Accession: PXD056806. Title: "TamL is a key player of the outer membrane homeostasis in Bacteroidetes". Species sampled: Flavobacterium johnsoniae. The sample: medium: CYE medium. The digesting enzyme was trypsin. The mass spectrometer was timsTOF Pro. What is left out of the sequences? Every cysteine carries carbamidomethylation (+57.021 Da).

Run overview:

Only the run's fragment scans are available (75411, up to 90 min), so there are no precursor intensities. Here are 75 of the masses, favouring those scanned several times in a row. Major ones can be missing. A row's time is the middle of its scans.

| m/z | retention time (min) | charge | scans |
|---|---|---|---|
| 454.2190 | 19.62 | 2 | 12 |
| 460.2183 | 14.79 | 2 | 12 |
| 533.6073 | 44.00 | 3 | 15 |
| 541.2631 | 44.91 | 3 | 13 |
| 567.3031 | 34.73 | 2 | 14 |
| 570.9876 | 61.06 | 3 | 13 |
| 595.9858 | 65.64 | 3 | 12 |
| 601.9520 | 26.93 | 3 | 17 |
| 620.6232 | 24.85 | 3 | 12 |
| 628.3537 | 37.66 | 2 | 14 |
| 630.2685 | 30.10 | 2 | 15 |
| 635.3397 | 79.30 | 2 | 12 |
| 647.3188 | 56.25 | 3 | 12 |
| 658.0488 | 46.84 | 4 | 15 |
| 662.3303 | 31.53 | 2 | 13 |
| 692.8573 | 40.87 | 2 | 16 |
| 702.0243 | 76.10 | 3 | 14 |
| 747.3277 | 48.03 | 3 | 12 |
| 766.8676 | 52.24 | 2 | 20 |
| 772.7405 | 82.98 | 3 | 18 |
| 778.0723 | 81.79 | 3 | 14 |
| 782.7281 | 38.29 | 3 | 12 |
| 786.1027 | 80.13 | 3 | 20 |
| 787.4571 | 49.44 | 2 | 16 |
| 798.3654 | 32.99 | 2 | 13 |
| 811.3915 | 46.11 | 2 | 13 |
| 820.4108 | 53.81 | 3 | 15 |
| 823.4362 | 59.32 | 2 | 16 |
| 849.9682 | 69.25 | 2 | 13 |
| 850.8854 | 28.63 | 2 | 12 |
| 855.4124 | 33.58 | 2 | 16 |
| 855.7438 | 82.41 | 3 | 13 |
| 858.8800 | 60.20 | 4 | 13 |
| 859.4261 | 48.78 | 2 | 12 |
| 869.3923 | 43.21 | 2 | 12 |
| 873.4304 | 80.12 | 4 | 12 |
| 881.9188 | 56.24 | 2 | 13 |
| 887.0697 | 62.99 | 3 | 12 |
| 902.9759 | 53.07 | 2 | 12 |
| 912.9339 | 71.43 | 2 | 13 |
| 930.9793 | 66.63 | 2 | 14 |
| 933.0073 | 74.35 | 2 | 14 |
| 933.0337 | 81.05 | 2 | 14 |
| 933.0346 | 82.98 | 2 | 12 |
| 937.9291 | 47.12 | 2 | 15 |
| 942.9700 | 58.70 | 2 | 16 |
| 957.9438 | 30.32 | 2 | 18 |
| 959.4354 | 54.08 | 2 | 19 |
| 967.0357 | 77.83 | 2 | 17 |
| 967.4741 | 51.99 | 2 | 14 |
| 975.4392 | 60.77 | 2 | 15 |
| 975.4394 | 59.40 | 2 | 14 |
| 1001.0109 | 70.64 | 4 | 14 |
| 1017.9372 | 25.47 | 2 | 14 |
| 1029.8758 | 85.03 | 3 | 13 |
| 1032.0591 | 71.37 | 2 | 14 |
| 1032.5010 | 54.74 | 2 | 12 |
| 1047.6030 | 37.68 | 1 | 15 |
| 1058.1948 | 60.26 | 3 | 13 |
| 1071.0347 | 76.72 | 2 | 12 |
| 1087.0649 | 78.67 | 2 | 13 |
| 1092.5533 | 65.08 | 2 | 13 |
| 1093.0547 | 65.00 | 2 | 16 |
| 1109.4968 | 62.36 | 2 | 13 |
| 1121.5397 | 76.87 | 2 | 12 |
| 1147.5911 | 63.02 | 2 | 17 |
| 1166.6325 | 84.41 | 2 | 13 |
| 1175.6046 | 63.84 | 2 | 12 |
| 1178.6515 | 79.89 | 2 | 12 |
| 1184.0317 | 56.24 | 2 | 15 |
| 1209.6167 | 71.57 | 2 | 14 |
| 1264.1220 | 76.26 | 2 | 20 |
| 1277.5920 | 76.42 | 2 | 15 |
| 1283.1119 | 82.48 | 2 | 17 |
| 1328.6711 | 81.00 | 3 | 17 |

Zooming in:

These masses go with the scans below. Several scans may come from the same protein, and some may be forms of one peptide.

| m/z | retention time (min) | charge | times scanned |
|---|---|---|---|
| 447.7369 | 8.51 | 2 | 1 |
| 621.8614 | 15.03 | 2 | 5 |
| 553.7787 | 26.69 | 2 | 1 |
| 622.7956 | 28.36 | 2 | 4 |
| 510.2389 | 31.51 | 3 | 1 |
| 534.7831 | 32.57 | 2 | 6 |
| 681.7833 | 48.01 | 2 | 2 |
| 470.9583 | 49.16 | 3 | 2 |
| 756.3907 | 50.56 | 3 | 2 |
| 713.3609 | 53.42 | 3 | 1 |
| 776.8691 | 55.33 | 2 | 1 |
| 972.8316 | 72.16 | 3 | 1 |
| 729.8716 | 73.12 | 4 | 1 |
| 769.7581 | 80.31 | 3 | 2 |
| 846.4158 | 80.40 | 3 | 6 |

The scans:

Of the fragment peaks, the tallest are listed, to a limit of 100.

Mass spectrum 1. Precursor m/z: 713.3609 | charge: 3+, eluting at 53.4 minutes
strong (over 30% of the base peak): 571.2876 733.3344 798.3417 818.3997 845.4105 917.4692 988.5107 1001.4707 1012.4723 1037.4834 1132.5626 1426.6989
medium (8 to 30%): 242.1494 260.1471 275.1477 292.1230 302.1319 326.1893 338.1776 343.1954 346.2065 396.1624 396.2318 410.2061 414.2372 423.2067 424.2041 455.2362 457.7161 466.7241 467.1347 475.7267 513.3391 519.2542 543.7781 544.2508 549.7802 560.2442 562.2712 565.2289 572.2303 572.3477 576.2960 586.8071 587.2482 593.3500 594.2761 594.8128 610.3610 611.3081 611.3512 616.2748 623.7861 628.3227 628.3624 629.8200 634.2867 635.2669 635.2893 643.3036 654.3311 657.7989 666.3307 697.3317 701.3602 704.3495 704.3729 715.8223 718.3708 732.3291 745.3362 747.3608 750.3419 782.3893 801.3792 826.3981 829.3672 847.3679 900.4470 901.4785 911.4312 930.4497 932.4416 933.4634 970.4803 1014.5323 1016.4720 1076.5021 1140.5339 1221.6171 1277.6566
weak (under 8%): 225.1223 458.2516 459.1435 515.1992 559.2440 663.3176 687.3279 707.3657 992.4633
Likeliest peptide: LQYNSGSISSLAVNQTEAQK (confidence 0.99)
Source protein: RND efflux system, outer membrane lipoprotein, NodT family (Fjoh_3226, A5FEY6)
Annotated peaks:
  346.2065 y3
  576.2960 y5
  704.3495 y6
  818.3997 y7
  917.4692 y8
  988.5107 y9
  594.8128 y11++
  242.1494 b2
  519.2542 b4
  663.3176 b6
  750.3419 b7
  1037.4834 b10
  1221.6171 b12
  687.3279 y6-NH3
  801.3792 y7-NH3
  900.4470 y8-NH3
  970.4803 y9-H2O
  629.8200 y12-NH3++
  225.1223 b2-NH3
  732.3291 b7-H2O
  845.4105 b8-H2O
  932.4416 b9-H2O
  1132.5626 b11-H2O
  707.3657 p-H2O+++
  302.1319 int(TEA)
Probable co-eluting peptide: TAIQTLYPM(+15.99)TDR, charge 2, m/z 713.36; its peaks: b4 414.2372, b6 628.3624, y6 798.3417, y7 911.4312, y8 1012.4723, y9 1140.5339

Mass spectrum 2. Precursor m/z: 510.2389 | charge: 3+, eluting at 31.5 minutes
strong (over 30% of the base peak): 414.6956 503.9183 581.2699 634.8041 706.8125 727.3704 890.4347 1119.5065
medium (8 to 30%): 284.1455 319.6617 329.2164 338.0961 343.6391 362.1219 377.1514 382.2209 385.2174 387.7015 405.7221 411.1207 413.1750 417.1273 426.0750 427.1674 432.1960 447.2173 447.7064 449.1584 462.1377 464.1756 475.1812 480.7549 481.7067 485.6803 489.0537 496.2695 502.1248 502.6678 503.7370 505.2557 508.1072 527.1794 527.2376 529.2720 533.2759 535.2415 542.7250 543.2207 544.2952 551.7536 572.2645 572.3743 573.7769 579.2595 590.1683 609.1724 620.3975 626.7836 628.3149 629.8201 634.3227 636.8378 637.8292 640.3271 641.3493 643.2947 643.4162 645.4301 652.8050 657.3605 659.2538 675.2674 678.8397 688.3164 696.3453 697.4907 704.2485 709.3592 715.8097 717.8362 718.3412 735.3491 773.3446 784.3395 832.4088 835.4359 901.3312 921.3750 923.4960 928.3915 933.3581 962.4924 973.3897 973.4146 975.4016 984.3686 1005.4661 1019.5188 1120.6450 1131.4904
Likeliest peptide: unidentified

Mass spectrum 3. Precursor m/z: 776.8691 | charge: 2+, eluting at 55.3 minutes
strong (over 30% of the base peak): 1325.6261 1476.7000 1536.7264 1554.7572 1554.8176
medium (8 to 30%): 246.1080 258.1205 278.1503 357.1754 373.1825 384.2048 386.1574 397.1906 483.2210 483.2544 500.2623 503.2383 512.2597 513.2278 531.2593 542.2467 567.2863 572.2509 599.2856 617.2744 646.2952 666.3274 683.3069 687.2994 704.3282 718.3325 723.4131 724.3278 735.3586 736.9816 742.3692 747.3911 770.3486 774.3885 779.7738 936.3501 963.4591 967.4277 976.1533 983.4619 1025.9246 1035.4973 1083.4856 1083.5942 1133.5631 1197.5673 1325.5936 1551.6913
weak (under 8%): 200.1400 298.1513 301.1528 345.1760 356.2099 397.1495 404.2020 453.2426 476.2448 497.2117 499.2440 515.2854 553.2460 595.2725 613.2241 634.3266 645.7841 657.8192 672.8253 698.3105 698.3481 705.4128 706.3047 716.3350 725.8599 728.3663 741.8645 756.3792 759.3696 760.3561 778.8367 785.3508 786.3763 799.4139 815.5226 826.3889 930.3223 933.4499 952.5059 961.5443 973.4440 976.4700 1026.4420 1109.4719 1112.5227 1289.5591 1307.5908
Likeliest peptide: NIELSDNTLQM(+15.99)MK (confidence 0.85); or anything else (confidence 0.15)
Source protein: RND efflux system, outer membrane lipoprotein, NodT family (Fjoh_3226, A5FEY6)
Annotated peaks:
  278.1503 y2
  553.2460 y4
  666.3274 y5
  1083.4856 y9
  542.2467 y9++
  1325.5936 y11
  357.1754 b3
  786.3763 b7
  1307.5908 y11-H2O
  453.2426 b4-NH3
  983.4619 b9-NH3
  200.1400 a2

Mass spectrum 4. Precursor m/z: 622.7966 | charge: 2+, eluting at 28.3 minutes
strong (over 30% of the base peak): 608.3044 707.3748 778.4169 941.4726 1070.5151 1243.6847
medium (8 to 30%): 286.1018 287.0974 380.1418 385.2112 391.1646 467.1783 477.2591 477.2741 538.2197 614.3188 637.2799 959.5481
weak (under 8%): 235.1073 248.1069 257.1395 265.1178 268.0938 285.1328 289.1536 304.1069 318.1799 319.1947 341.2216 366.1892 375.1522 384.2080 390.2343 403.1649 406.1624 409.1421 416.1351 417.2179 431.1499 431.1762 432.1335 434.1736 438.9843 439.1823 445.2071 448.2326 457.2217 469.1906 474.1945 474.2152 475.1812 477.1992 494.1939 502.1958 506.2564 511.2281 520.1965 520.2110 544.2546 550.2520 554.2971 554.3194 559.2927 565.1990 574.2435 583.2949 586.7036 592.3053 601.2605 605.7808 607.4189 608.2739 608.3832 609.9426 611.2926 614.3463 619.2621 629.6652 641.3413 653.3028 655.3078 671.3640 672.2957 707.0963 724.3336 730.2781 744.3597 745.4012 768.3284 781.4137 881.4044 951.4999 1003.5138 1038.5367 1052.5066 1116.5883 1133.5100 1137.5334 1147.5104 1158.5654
Likeliest peptide: SSEYAVMSATAK (confidence 0.99)
Source protein: RND efflux system, outer membrane lipoprotein, NodT family (Fjoh_3226, A5FEY6)
Annotated peaks:
  319.1947 y3
  390.2343 y4
  477.2741 y5
  608.3044 y6
  707.3748 y7
  778.4169 y8
  941.4726 y9
  1070.5151 y10
  467.1783 b4
  538.2197 b5
  637.2799 b6
  768.3284 b7
  1052.5066 y10-H2O
  286.1018 b3-H2O
  520.2110 b5-H2O
  619.2621 b6-H2O
  439.1823 a4
  235.1073 int(YA)
  380.1418 int(SEY)
  391.1646 int(MSAT)

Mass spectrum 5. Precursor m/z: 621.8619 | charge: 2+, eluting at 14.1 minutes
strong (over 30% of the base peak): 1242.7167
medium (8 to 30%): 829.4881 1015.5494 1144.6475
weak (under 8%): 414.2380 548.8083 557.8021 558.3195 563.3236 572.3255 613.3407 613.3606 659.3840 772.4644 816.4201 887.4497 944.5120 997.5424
Likeliest peptide: LLNDSGIIRNK (confidence 0.30); or anything else (confidence 0.70)
Source protein: DNA-3-methyladenine glycosylase (BKM63_17460, A0A1J7BPM9), if the peptide is right
Annotated peaks:
  548.8083 b10++
  613.3407 p-NH3++
  1242.7167 p

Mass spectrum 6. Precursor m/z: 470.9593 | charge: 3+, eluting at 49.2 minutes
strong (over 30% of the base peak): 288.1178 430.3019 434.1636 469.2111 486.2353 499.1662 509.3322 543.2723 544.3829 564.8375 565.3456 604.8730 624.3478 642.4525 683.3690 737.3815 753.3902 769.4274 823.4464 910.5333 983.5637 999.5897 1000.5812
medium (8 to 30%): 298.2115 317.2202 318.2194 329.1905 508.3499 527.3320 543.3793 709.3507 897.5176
Likeliest peptide: ALVKNNEVLIAVK (confidence 0.90)
Source protein: RND efflux system, outer membrane lipoprotein, NodT family (Fjoh_3226, A5FEY6)
Annotated peaks:
  317.2202 y3
  430.3019 y4
  543.3793 y5
  642.4525 y6
  999.5897 y9
  769.4274 b7
  604.8730 y11-H2O++
  298.2115 int(LIA)
  486.2353 int(KNNE)

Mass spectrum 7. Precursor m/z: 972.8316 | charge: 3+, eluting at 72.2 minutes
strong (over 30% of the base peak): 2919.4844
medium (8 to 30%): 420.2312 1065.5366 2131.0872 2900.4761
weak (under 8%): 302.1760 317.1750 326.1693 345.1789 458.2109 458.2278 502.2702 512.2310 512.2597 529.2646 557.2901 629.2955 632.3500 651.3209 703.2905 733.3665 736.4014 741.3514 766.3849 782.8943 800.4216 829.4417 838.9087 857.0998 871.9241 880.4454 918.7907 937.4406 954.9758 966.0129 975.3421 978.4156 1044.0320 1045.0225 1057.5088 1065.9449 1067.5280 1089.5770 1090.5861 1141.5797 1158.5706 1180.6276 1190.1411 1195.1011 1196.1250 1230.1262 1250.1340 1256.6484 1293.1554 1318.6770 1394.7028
Likeliest peptide: TELNAPDKYREELTVTGDTILHSWK (confidence 0.90)
Source protein: RND efflux system, outer membrane lipoprotein, NodT family (Fjoh_3226, A5FEY6)
Annotated peaks:
  420.2312 y3
  557.2901 y4
  1256.6484 y11
  800.4216 y14++
  1230.1262 y21++
  458.2278 b4
  529.2646 b5
  741.3514 b7
  880.4454 b15++
  1067.5280 b19++
  1180.6276 b21++
  326.1693 b3-H2O
  512.2310 b5-NH3
  871.9241 b15-NH3++

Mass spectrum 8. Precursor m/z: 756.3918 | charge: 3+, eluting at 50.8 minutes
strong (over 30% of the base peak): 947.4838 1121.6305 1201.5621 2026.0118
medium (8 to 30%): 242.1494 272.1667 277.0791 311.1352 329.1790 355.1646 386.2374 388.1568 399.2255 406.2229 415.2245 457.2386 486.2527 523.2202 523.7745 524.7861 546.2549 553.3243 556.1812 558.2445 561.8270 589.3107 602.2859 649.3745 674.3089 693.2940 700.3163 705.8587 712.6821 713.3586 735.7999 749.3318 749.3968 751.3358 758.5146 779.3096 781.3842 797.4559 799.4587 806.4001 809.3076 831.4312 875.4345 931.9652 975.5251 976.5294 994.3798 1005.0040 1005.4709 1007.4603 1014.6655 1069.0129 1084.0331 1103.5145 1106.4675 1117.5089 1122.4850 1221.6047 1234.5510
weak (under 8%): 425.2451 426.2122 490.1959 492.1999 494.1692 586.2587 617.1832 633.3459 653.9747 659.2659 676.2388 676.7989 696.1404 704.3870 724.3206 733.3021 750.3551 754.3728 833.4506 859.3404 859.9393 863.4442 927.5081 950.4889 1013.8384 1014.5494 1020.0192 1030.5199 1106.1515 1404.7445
Likeliest peptide: LQYNSGSISSLAVN(+0.98)QTEAQKK (confidence 0.30); or LQYNSGSISSLAVNQ(+0.98)TEAQKK (confidence 0.30); or anything else (confidence 0.40)
Positional isomers that this scan does not fully resolve.
Source protein: RND efflux system, outer membrane lipoprotein, NodT family (Fjoh_3226, A5FEY6), if the peptide is right
Annotated peaks for the leading candidate:
  704.3870 y6
  947.4838 y8
  523.7745 y9++
  1404.7445 y13
  831.4312 y16++
  931.9652 y18++
  2026.0118 y19
  242.1494 b2
  750.3551 b7
  1221.6047 b12
  386.2374 y3-NH3
  1005.0040 y19-NH3++
  1069.0129 y20-NH3++
  733.3021 b7-NH3
  399.2255 int(LAVN(+0.98))
  457.2386 int(EAQK)

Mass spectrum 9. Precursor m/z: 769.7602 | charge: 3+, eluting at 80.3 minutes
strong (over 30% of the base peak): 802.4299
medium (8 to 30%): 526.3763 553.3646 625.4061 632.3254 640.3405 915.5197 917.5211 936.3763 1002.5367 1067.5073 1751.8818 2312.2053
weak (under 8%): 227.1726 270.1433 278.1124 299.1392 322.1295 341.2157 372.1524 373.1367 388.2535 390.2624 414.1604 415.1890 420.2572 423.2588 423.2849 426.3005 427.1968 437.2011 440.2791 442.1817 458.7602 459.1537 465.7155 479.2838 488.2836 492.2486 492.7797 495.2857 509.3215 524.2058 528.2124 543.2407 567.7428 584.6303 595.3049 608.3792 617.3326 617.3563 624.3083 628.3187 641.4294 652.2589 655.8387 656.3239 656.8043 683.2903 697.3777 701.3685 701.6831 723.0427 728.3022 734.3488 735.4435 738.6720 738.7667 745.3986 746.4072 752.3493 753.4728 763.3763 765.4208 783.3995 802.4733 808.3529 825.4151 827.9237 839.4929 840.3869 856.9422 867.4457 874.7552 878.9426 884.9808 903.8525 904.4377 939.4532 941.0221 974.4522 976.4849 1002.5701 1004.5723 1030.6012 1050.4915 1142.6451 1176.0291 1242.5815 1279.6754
Likeliest peptide: IIVQVAQSYYNLLGLDEQLK (confidence 0.99)
Source protein: RND efflux system, outer membrane lipoprotein, NodT family (Fjoh_3226, A5FEY6)
Annotated peaks:
  388.2535 y3
  632.3254 y5
  745.3986 y6
  802.4299 y7
  915.5197 y8
  1142.6451 y10
  227.1726 b2
  553.3646 b5
  839.4929 b8
  1002.5701 b9
  1279.6754 b11
  735.4435 b7-NH3
  341.2157 int(IVQ)
  373.1367 int(DEQ)
  528.2124 int(SYYN)

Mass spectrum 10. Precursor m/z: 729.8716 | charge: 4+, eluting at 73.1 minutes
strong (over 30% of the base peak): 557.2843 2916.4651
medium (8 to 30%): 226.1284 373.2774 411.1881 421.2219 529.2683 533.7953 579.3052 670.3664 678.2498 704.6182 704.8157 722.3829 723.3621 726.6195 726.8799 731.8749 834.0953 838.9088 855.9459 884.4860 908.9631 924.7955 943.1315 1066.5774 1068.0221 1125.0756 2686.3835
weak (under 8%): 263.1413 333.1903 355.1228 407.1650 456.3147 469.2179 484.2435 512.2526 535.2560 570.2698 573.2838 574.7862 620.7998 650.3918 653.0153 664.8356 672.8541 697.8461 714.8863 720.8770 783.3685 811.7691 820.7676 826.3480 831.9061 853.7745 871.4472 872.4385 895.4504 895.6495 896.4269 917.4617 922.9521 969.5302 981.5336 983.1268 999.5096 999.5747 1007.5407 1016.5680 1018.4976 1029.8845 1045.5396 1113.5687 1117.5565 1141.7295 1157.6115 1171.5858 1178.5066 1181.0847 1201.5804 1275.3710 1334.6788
Likeliest peptide: TELNAPDKYREELTVTGDTILHSWK (confidence 0.90)
Source protein: RND efflux system, outer membrane lipoprotein, NodT family (Fjoh_3226, A5FEY6)
Annotated peaks:
  333.1903 y2
  557.2843 y4
  670.3664 y5
  884.4860 y7
  999.5096 y8
  1157.6115 y10
  579.3052 y10++
  2686.3835 y23
  529.2683 b5
  981.5336 y8-H2O
  855.9459 y15-H2O++
  1334.6788 y23-H2O++
  1171.5858 b10-NH3
  871.4472 b15-H2O++
  2916.4651 p

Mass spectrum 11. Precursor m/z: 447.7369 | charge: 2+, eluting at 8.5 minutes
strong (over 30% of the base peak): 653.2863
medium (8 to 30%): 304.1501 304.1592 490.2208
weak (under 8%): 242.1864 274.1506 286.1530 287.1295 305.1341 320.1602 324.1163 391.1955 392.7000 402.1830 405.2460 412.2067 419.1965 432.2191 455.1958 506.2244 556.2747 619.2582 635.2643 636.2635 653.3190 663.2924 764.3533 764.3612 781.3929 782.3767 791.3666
Likeliest peptide: LKYADER (confidence 0.99)
Source protein: RND efflux system, outer membrane lipoprotein, NodT family (Fjoh_3226, A5FEY6)
Annotated peaks:
  304.1592 y2
  419.1965 y3
  490.2208 y4
  653.2863 y5
  781.3929 y6
  391.1955 y6++
  242.1864 b2
  405.2460 b3
  286.1530 y2-H2O
  287.1295 y2-NH3
  636.2635 y5-NH3
  764.3612 y6-NH3

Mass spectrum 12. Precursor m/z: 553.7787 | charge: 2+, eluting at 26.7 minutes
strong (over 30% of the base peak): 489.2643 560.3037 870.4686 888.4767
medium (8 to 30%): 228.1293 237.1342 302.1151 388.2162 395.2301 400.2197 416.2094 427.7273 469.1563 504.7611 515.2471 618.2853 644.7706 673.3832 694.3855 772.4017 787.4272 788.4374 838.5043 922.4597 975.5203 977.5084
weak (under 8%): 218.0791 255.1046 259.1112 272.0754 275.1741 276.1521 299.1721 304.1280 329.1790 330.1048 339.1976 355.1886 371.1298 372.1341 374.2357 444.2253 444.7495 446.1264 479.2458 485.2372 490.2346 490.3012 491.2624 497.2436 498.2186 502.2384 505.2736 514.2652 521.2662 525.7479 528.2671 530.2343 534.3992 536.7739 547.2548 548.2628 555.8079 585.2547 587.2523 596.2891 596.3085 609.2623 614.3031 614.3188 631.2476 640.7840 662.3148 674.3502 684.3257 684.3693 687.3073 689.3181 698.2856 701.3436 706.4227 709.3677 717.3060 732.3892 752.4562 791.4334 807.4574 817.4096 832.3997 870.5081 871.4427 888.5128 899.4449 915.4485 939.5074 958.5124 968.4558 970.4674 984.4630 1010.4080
Likeliest peptide: MSTNLADVQK (confidence 0.99)
Source protein: Protein SCO1/2 (SAMN05444388_108137, A0A1M5RG84)
Annotated peaks:
  275.1741 y2
  374.2357 y3
  489.2643 y4
  560.3037 y5
  673.3832 y6
  787.4272 y7
  888.4767 y8
  444.7495 y8++
  975.5203 y9
  547.2548 b5
  618.2853 b6
  832.3997 b8
  870.4686 y8-H2O
  871.4427 y8-NH3
  479.2458 y9-H2O++
  302.1151 b3-H2O
  530.2343 b5-NH3
  299.1721 int(NLA)
  329.1790 int(TNL)
  400.2197 int(TNLA)

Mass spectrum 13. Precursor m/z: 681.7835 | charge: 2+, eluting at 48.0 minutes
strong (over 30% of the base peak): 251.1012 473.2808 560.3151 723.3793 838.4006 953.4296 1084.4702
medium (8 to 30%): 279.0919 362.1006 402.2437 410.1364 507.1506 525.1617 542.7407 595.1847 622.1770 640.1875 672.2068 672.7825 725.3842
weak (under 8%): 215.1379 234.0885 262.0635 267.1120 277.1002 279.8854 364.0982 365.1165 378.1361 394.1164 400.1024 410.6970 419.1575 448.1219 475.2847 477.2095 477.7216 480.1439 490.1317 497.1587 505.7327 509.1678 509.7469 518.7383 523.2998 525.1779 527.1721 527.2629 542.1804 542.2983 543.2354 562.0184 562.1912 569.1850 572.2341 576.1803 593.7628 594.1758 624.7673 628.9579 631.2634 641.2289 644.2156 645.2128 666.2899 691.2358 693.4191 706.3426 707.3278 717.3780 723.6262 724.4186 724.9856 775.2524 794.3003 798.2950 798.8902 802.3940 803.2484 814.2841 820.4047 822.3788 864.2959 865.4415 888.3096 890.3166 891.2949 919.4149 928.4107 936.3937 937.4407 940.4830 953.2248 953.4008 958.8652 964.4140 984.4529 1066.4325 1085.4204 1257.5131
Likeliest peptide: DYMDDYSANLR (confidence 0.99)
Source protein: RND efflux system, outer membrane lipoprotein, NodT family (Fjoh_3226, A5FEY6)
Annotated peaks:
  402.2437 y3
  473.2808 y4
  560.3151 y5
  723.3793 y6
  838.4006 y7
  953.4296 y8
  1084.4702 y9
  542.7407 y9++
  410.1364 b3
  525.1617 b4
  640.1875 b5
  803.2484 b6
  542.2983 y5-H2O
  706.3426 y6-NH3
  410.6970 y7-H2O++
  936.3937 y8-NH3
  507.1506 b4-H2O
  622.1770 b5-H2O
  251.1012 a2
  775.2524 a6
  672.7825 p-H2O++
  362.1006 int(MDD)

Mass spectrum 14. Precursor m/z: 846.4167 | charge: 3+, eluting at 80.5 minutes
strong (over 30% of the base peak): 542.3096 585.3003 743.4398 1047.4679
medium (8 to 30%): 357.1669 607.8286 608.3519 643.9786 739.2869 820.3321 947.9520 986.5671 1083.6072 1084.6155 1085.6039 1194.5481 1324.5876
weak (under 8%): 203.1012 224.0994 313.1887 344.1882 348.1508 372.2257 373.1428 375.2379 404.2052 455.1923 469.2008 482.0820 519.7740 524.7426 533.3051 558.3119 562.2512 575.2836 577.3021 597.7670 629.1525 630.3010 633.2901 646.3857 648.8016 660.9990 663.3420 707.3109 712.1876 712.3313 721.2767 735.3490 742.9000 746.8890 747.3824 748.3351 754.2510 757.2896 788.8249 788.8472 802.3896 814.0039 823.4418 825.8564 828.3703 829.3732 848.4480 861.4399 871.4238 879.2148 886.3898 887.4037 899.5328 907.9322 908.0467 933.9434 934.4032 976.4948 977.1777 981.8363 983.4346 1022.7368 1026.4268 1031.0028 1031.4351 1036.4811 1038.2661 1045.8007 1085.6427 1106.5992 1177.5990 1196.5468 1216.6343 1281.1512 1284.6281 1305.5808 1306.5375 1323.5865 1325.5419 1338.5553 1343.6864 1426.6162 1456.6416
Likeliest peptide: SGNLNVDEFAFEMPSGVPASLLSR (confidence 0.90)
Source protein: RND efflux system, outer membrane lipoprotein, NodT family (Fjoh_3226, A5FEY6)
Annotated peaks:
  375.2379 y3
  646.3857 y6
  743.4398 y7
  372.2257 y7++
  899.5328 y9
  986.5671 y10
  1083.6072 y11
  542.3096 y11++
  607.8286 y12++
  1343.6864 y13
  585.3003 b6
  829.3732 b8
  1047.4679 b10
  1194.5481 b11
  1323.5865 b12
  533.3051 y11-H2O++
  663.3420 y13-H2O++
  469.2008 b5-NH3
  1305.5808 b12-H2O
  1306.5375 b12-NH3
  1084.6155 y11 isotope

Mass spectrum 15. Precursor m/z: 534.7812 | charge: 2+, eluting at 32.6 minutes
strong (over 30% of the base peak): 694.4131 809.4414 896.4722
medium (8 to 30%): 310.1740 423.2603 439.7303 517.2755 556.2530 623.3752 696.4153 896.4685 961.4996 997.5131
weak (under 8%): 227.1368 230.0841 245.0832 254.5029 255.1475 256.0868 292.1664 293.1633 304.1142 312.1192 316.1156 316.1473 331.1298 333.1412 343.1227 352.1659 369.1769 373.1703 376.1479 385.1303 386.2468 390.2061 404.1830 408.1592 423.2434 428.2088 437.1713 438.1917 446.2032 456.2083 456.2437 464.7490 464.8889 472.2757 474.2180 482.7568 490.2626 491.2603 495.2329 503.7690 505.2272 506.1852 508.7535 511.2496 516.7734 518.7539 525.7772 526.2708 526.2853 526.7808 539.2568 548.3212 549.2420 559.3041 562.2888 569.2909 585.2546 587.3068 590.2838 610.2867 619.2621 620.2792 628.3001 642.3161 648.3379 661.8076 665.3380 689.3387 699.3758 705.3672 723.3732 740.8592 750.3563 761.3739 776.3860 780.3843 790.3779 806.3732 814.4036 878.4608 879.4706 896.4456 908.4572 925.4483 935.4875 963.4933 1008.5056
Likeliest peptide: ATSDASLLYK (confidence 0.99)
Source protein: RND efflux system, outer membrane lipoprotein, NodT family (Fjoh_3226, A5FEY6)
Annotated peaks:
  310.1740 y2
  423.2603 y3
  623.3752 y5
  694.4131 y6
  809.4414 y7
  896.4722 y8
  997.5131 y9
  292.1664 y2-H2O
  878.4608 y8-H2O
  439.7303 y8-H2O++
  490.2626 y9-H2O++
  525.7772 p-H2O++
  526.2708 p-NH3++
  304.1142 int(TSD)

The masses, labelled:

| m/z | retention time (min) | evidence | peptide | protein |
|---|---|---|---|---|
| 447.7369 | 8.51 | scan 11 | LKYADER | RND efflux system, outer membrane lipoprotein, NodT family (A5FEY6) |
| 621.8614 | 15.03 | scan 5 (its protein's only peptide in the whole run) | LLNDSGIIRNK (only a guess) | DNA-3-methyladenine glycosylase (A0A1J7BPM9), if the peptide is right (rests on one peptide) |
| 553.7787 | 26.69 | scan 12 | MSTNLADVQK | Protein SCO1/2 (A0A1M5RG84) |
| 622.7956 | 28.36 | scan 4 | SSEYAVMSATAK | RND efflux system, outer membrane lipoprotein, NodT family (A5FEY6) |
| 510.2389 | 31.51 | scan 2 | not assigned | - |
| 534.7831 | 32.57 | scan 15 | ATSDASLLYK | RND efflux system, outer membrane lipoprotein, NodT family (A5FEY6) |
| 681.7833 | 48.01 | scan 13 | DYMDDYSANLR | RND efflux system, outer membrane lipoprotein, NodT family (A5FEY6) |
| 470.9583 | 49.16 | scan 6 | ALVKNNEVLIAVK | RND efflux system, outer membrane lipoprotein, NodT family (A5FEY6) |
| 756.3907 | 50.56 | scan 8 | LQYNSGSISSLAVN(+0.98)QTEAQKK (only a guess) | RND efflux system, outer membrane lipoprotein, NodT family (A5FEY6), if the peptide is right |
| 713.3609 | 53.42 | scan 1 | LQYNSGSISSLAVNQTEAQK | RND efflux system, outer membrane lipoprotein, NodT family (A5FEY6) |
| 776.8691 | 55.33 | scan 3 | NIELSDNTLQM(+15.99)MK | RND efflux system, outer membrane lipoprotein, NodT family (A5FEY6) |
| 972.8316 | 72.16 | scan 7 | TELNAPDKYREELTVTGDTILHSWK | RND efflux system, outer membrane lipoprotein, NodT family (A5FEY6) |
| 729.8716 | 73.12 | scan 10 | TELNAPDKYREELTVTGDTILHSWK | RND efflux system, outer membrane lipoprotein, NodT family (A5FEY6) |
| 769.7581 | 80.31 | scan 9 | IIVQVAQSYYNLLGLDEQLK | RND efflux system, outer membrane lipoprotein, NodT family (A5FEY6) |
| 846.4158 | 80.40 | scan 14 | SGNLNVDEFAFEMPSGVPASLLSR | RND efflux system, outer membrane lipoprotein, NodT family (A5FEY6) |

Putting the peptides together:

- Scans 1, 3, 4, 6, 7, 9, 10, 11, 13, 14 and 15: 10 peptides of RND efflux system, outer membrane lipoprotein, NodT family (Fjoh_3226, A5FEY6). These scans cover residues 29-53, 68-80, 128-138, 174-193, 198-230, 265-288, 294-305, 394-400 and 414-423 of its 469 residues. Scan 8 may belong here too.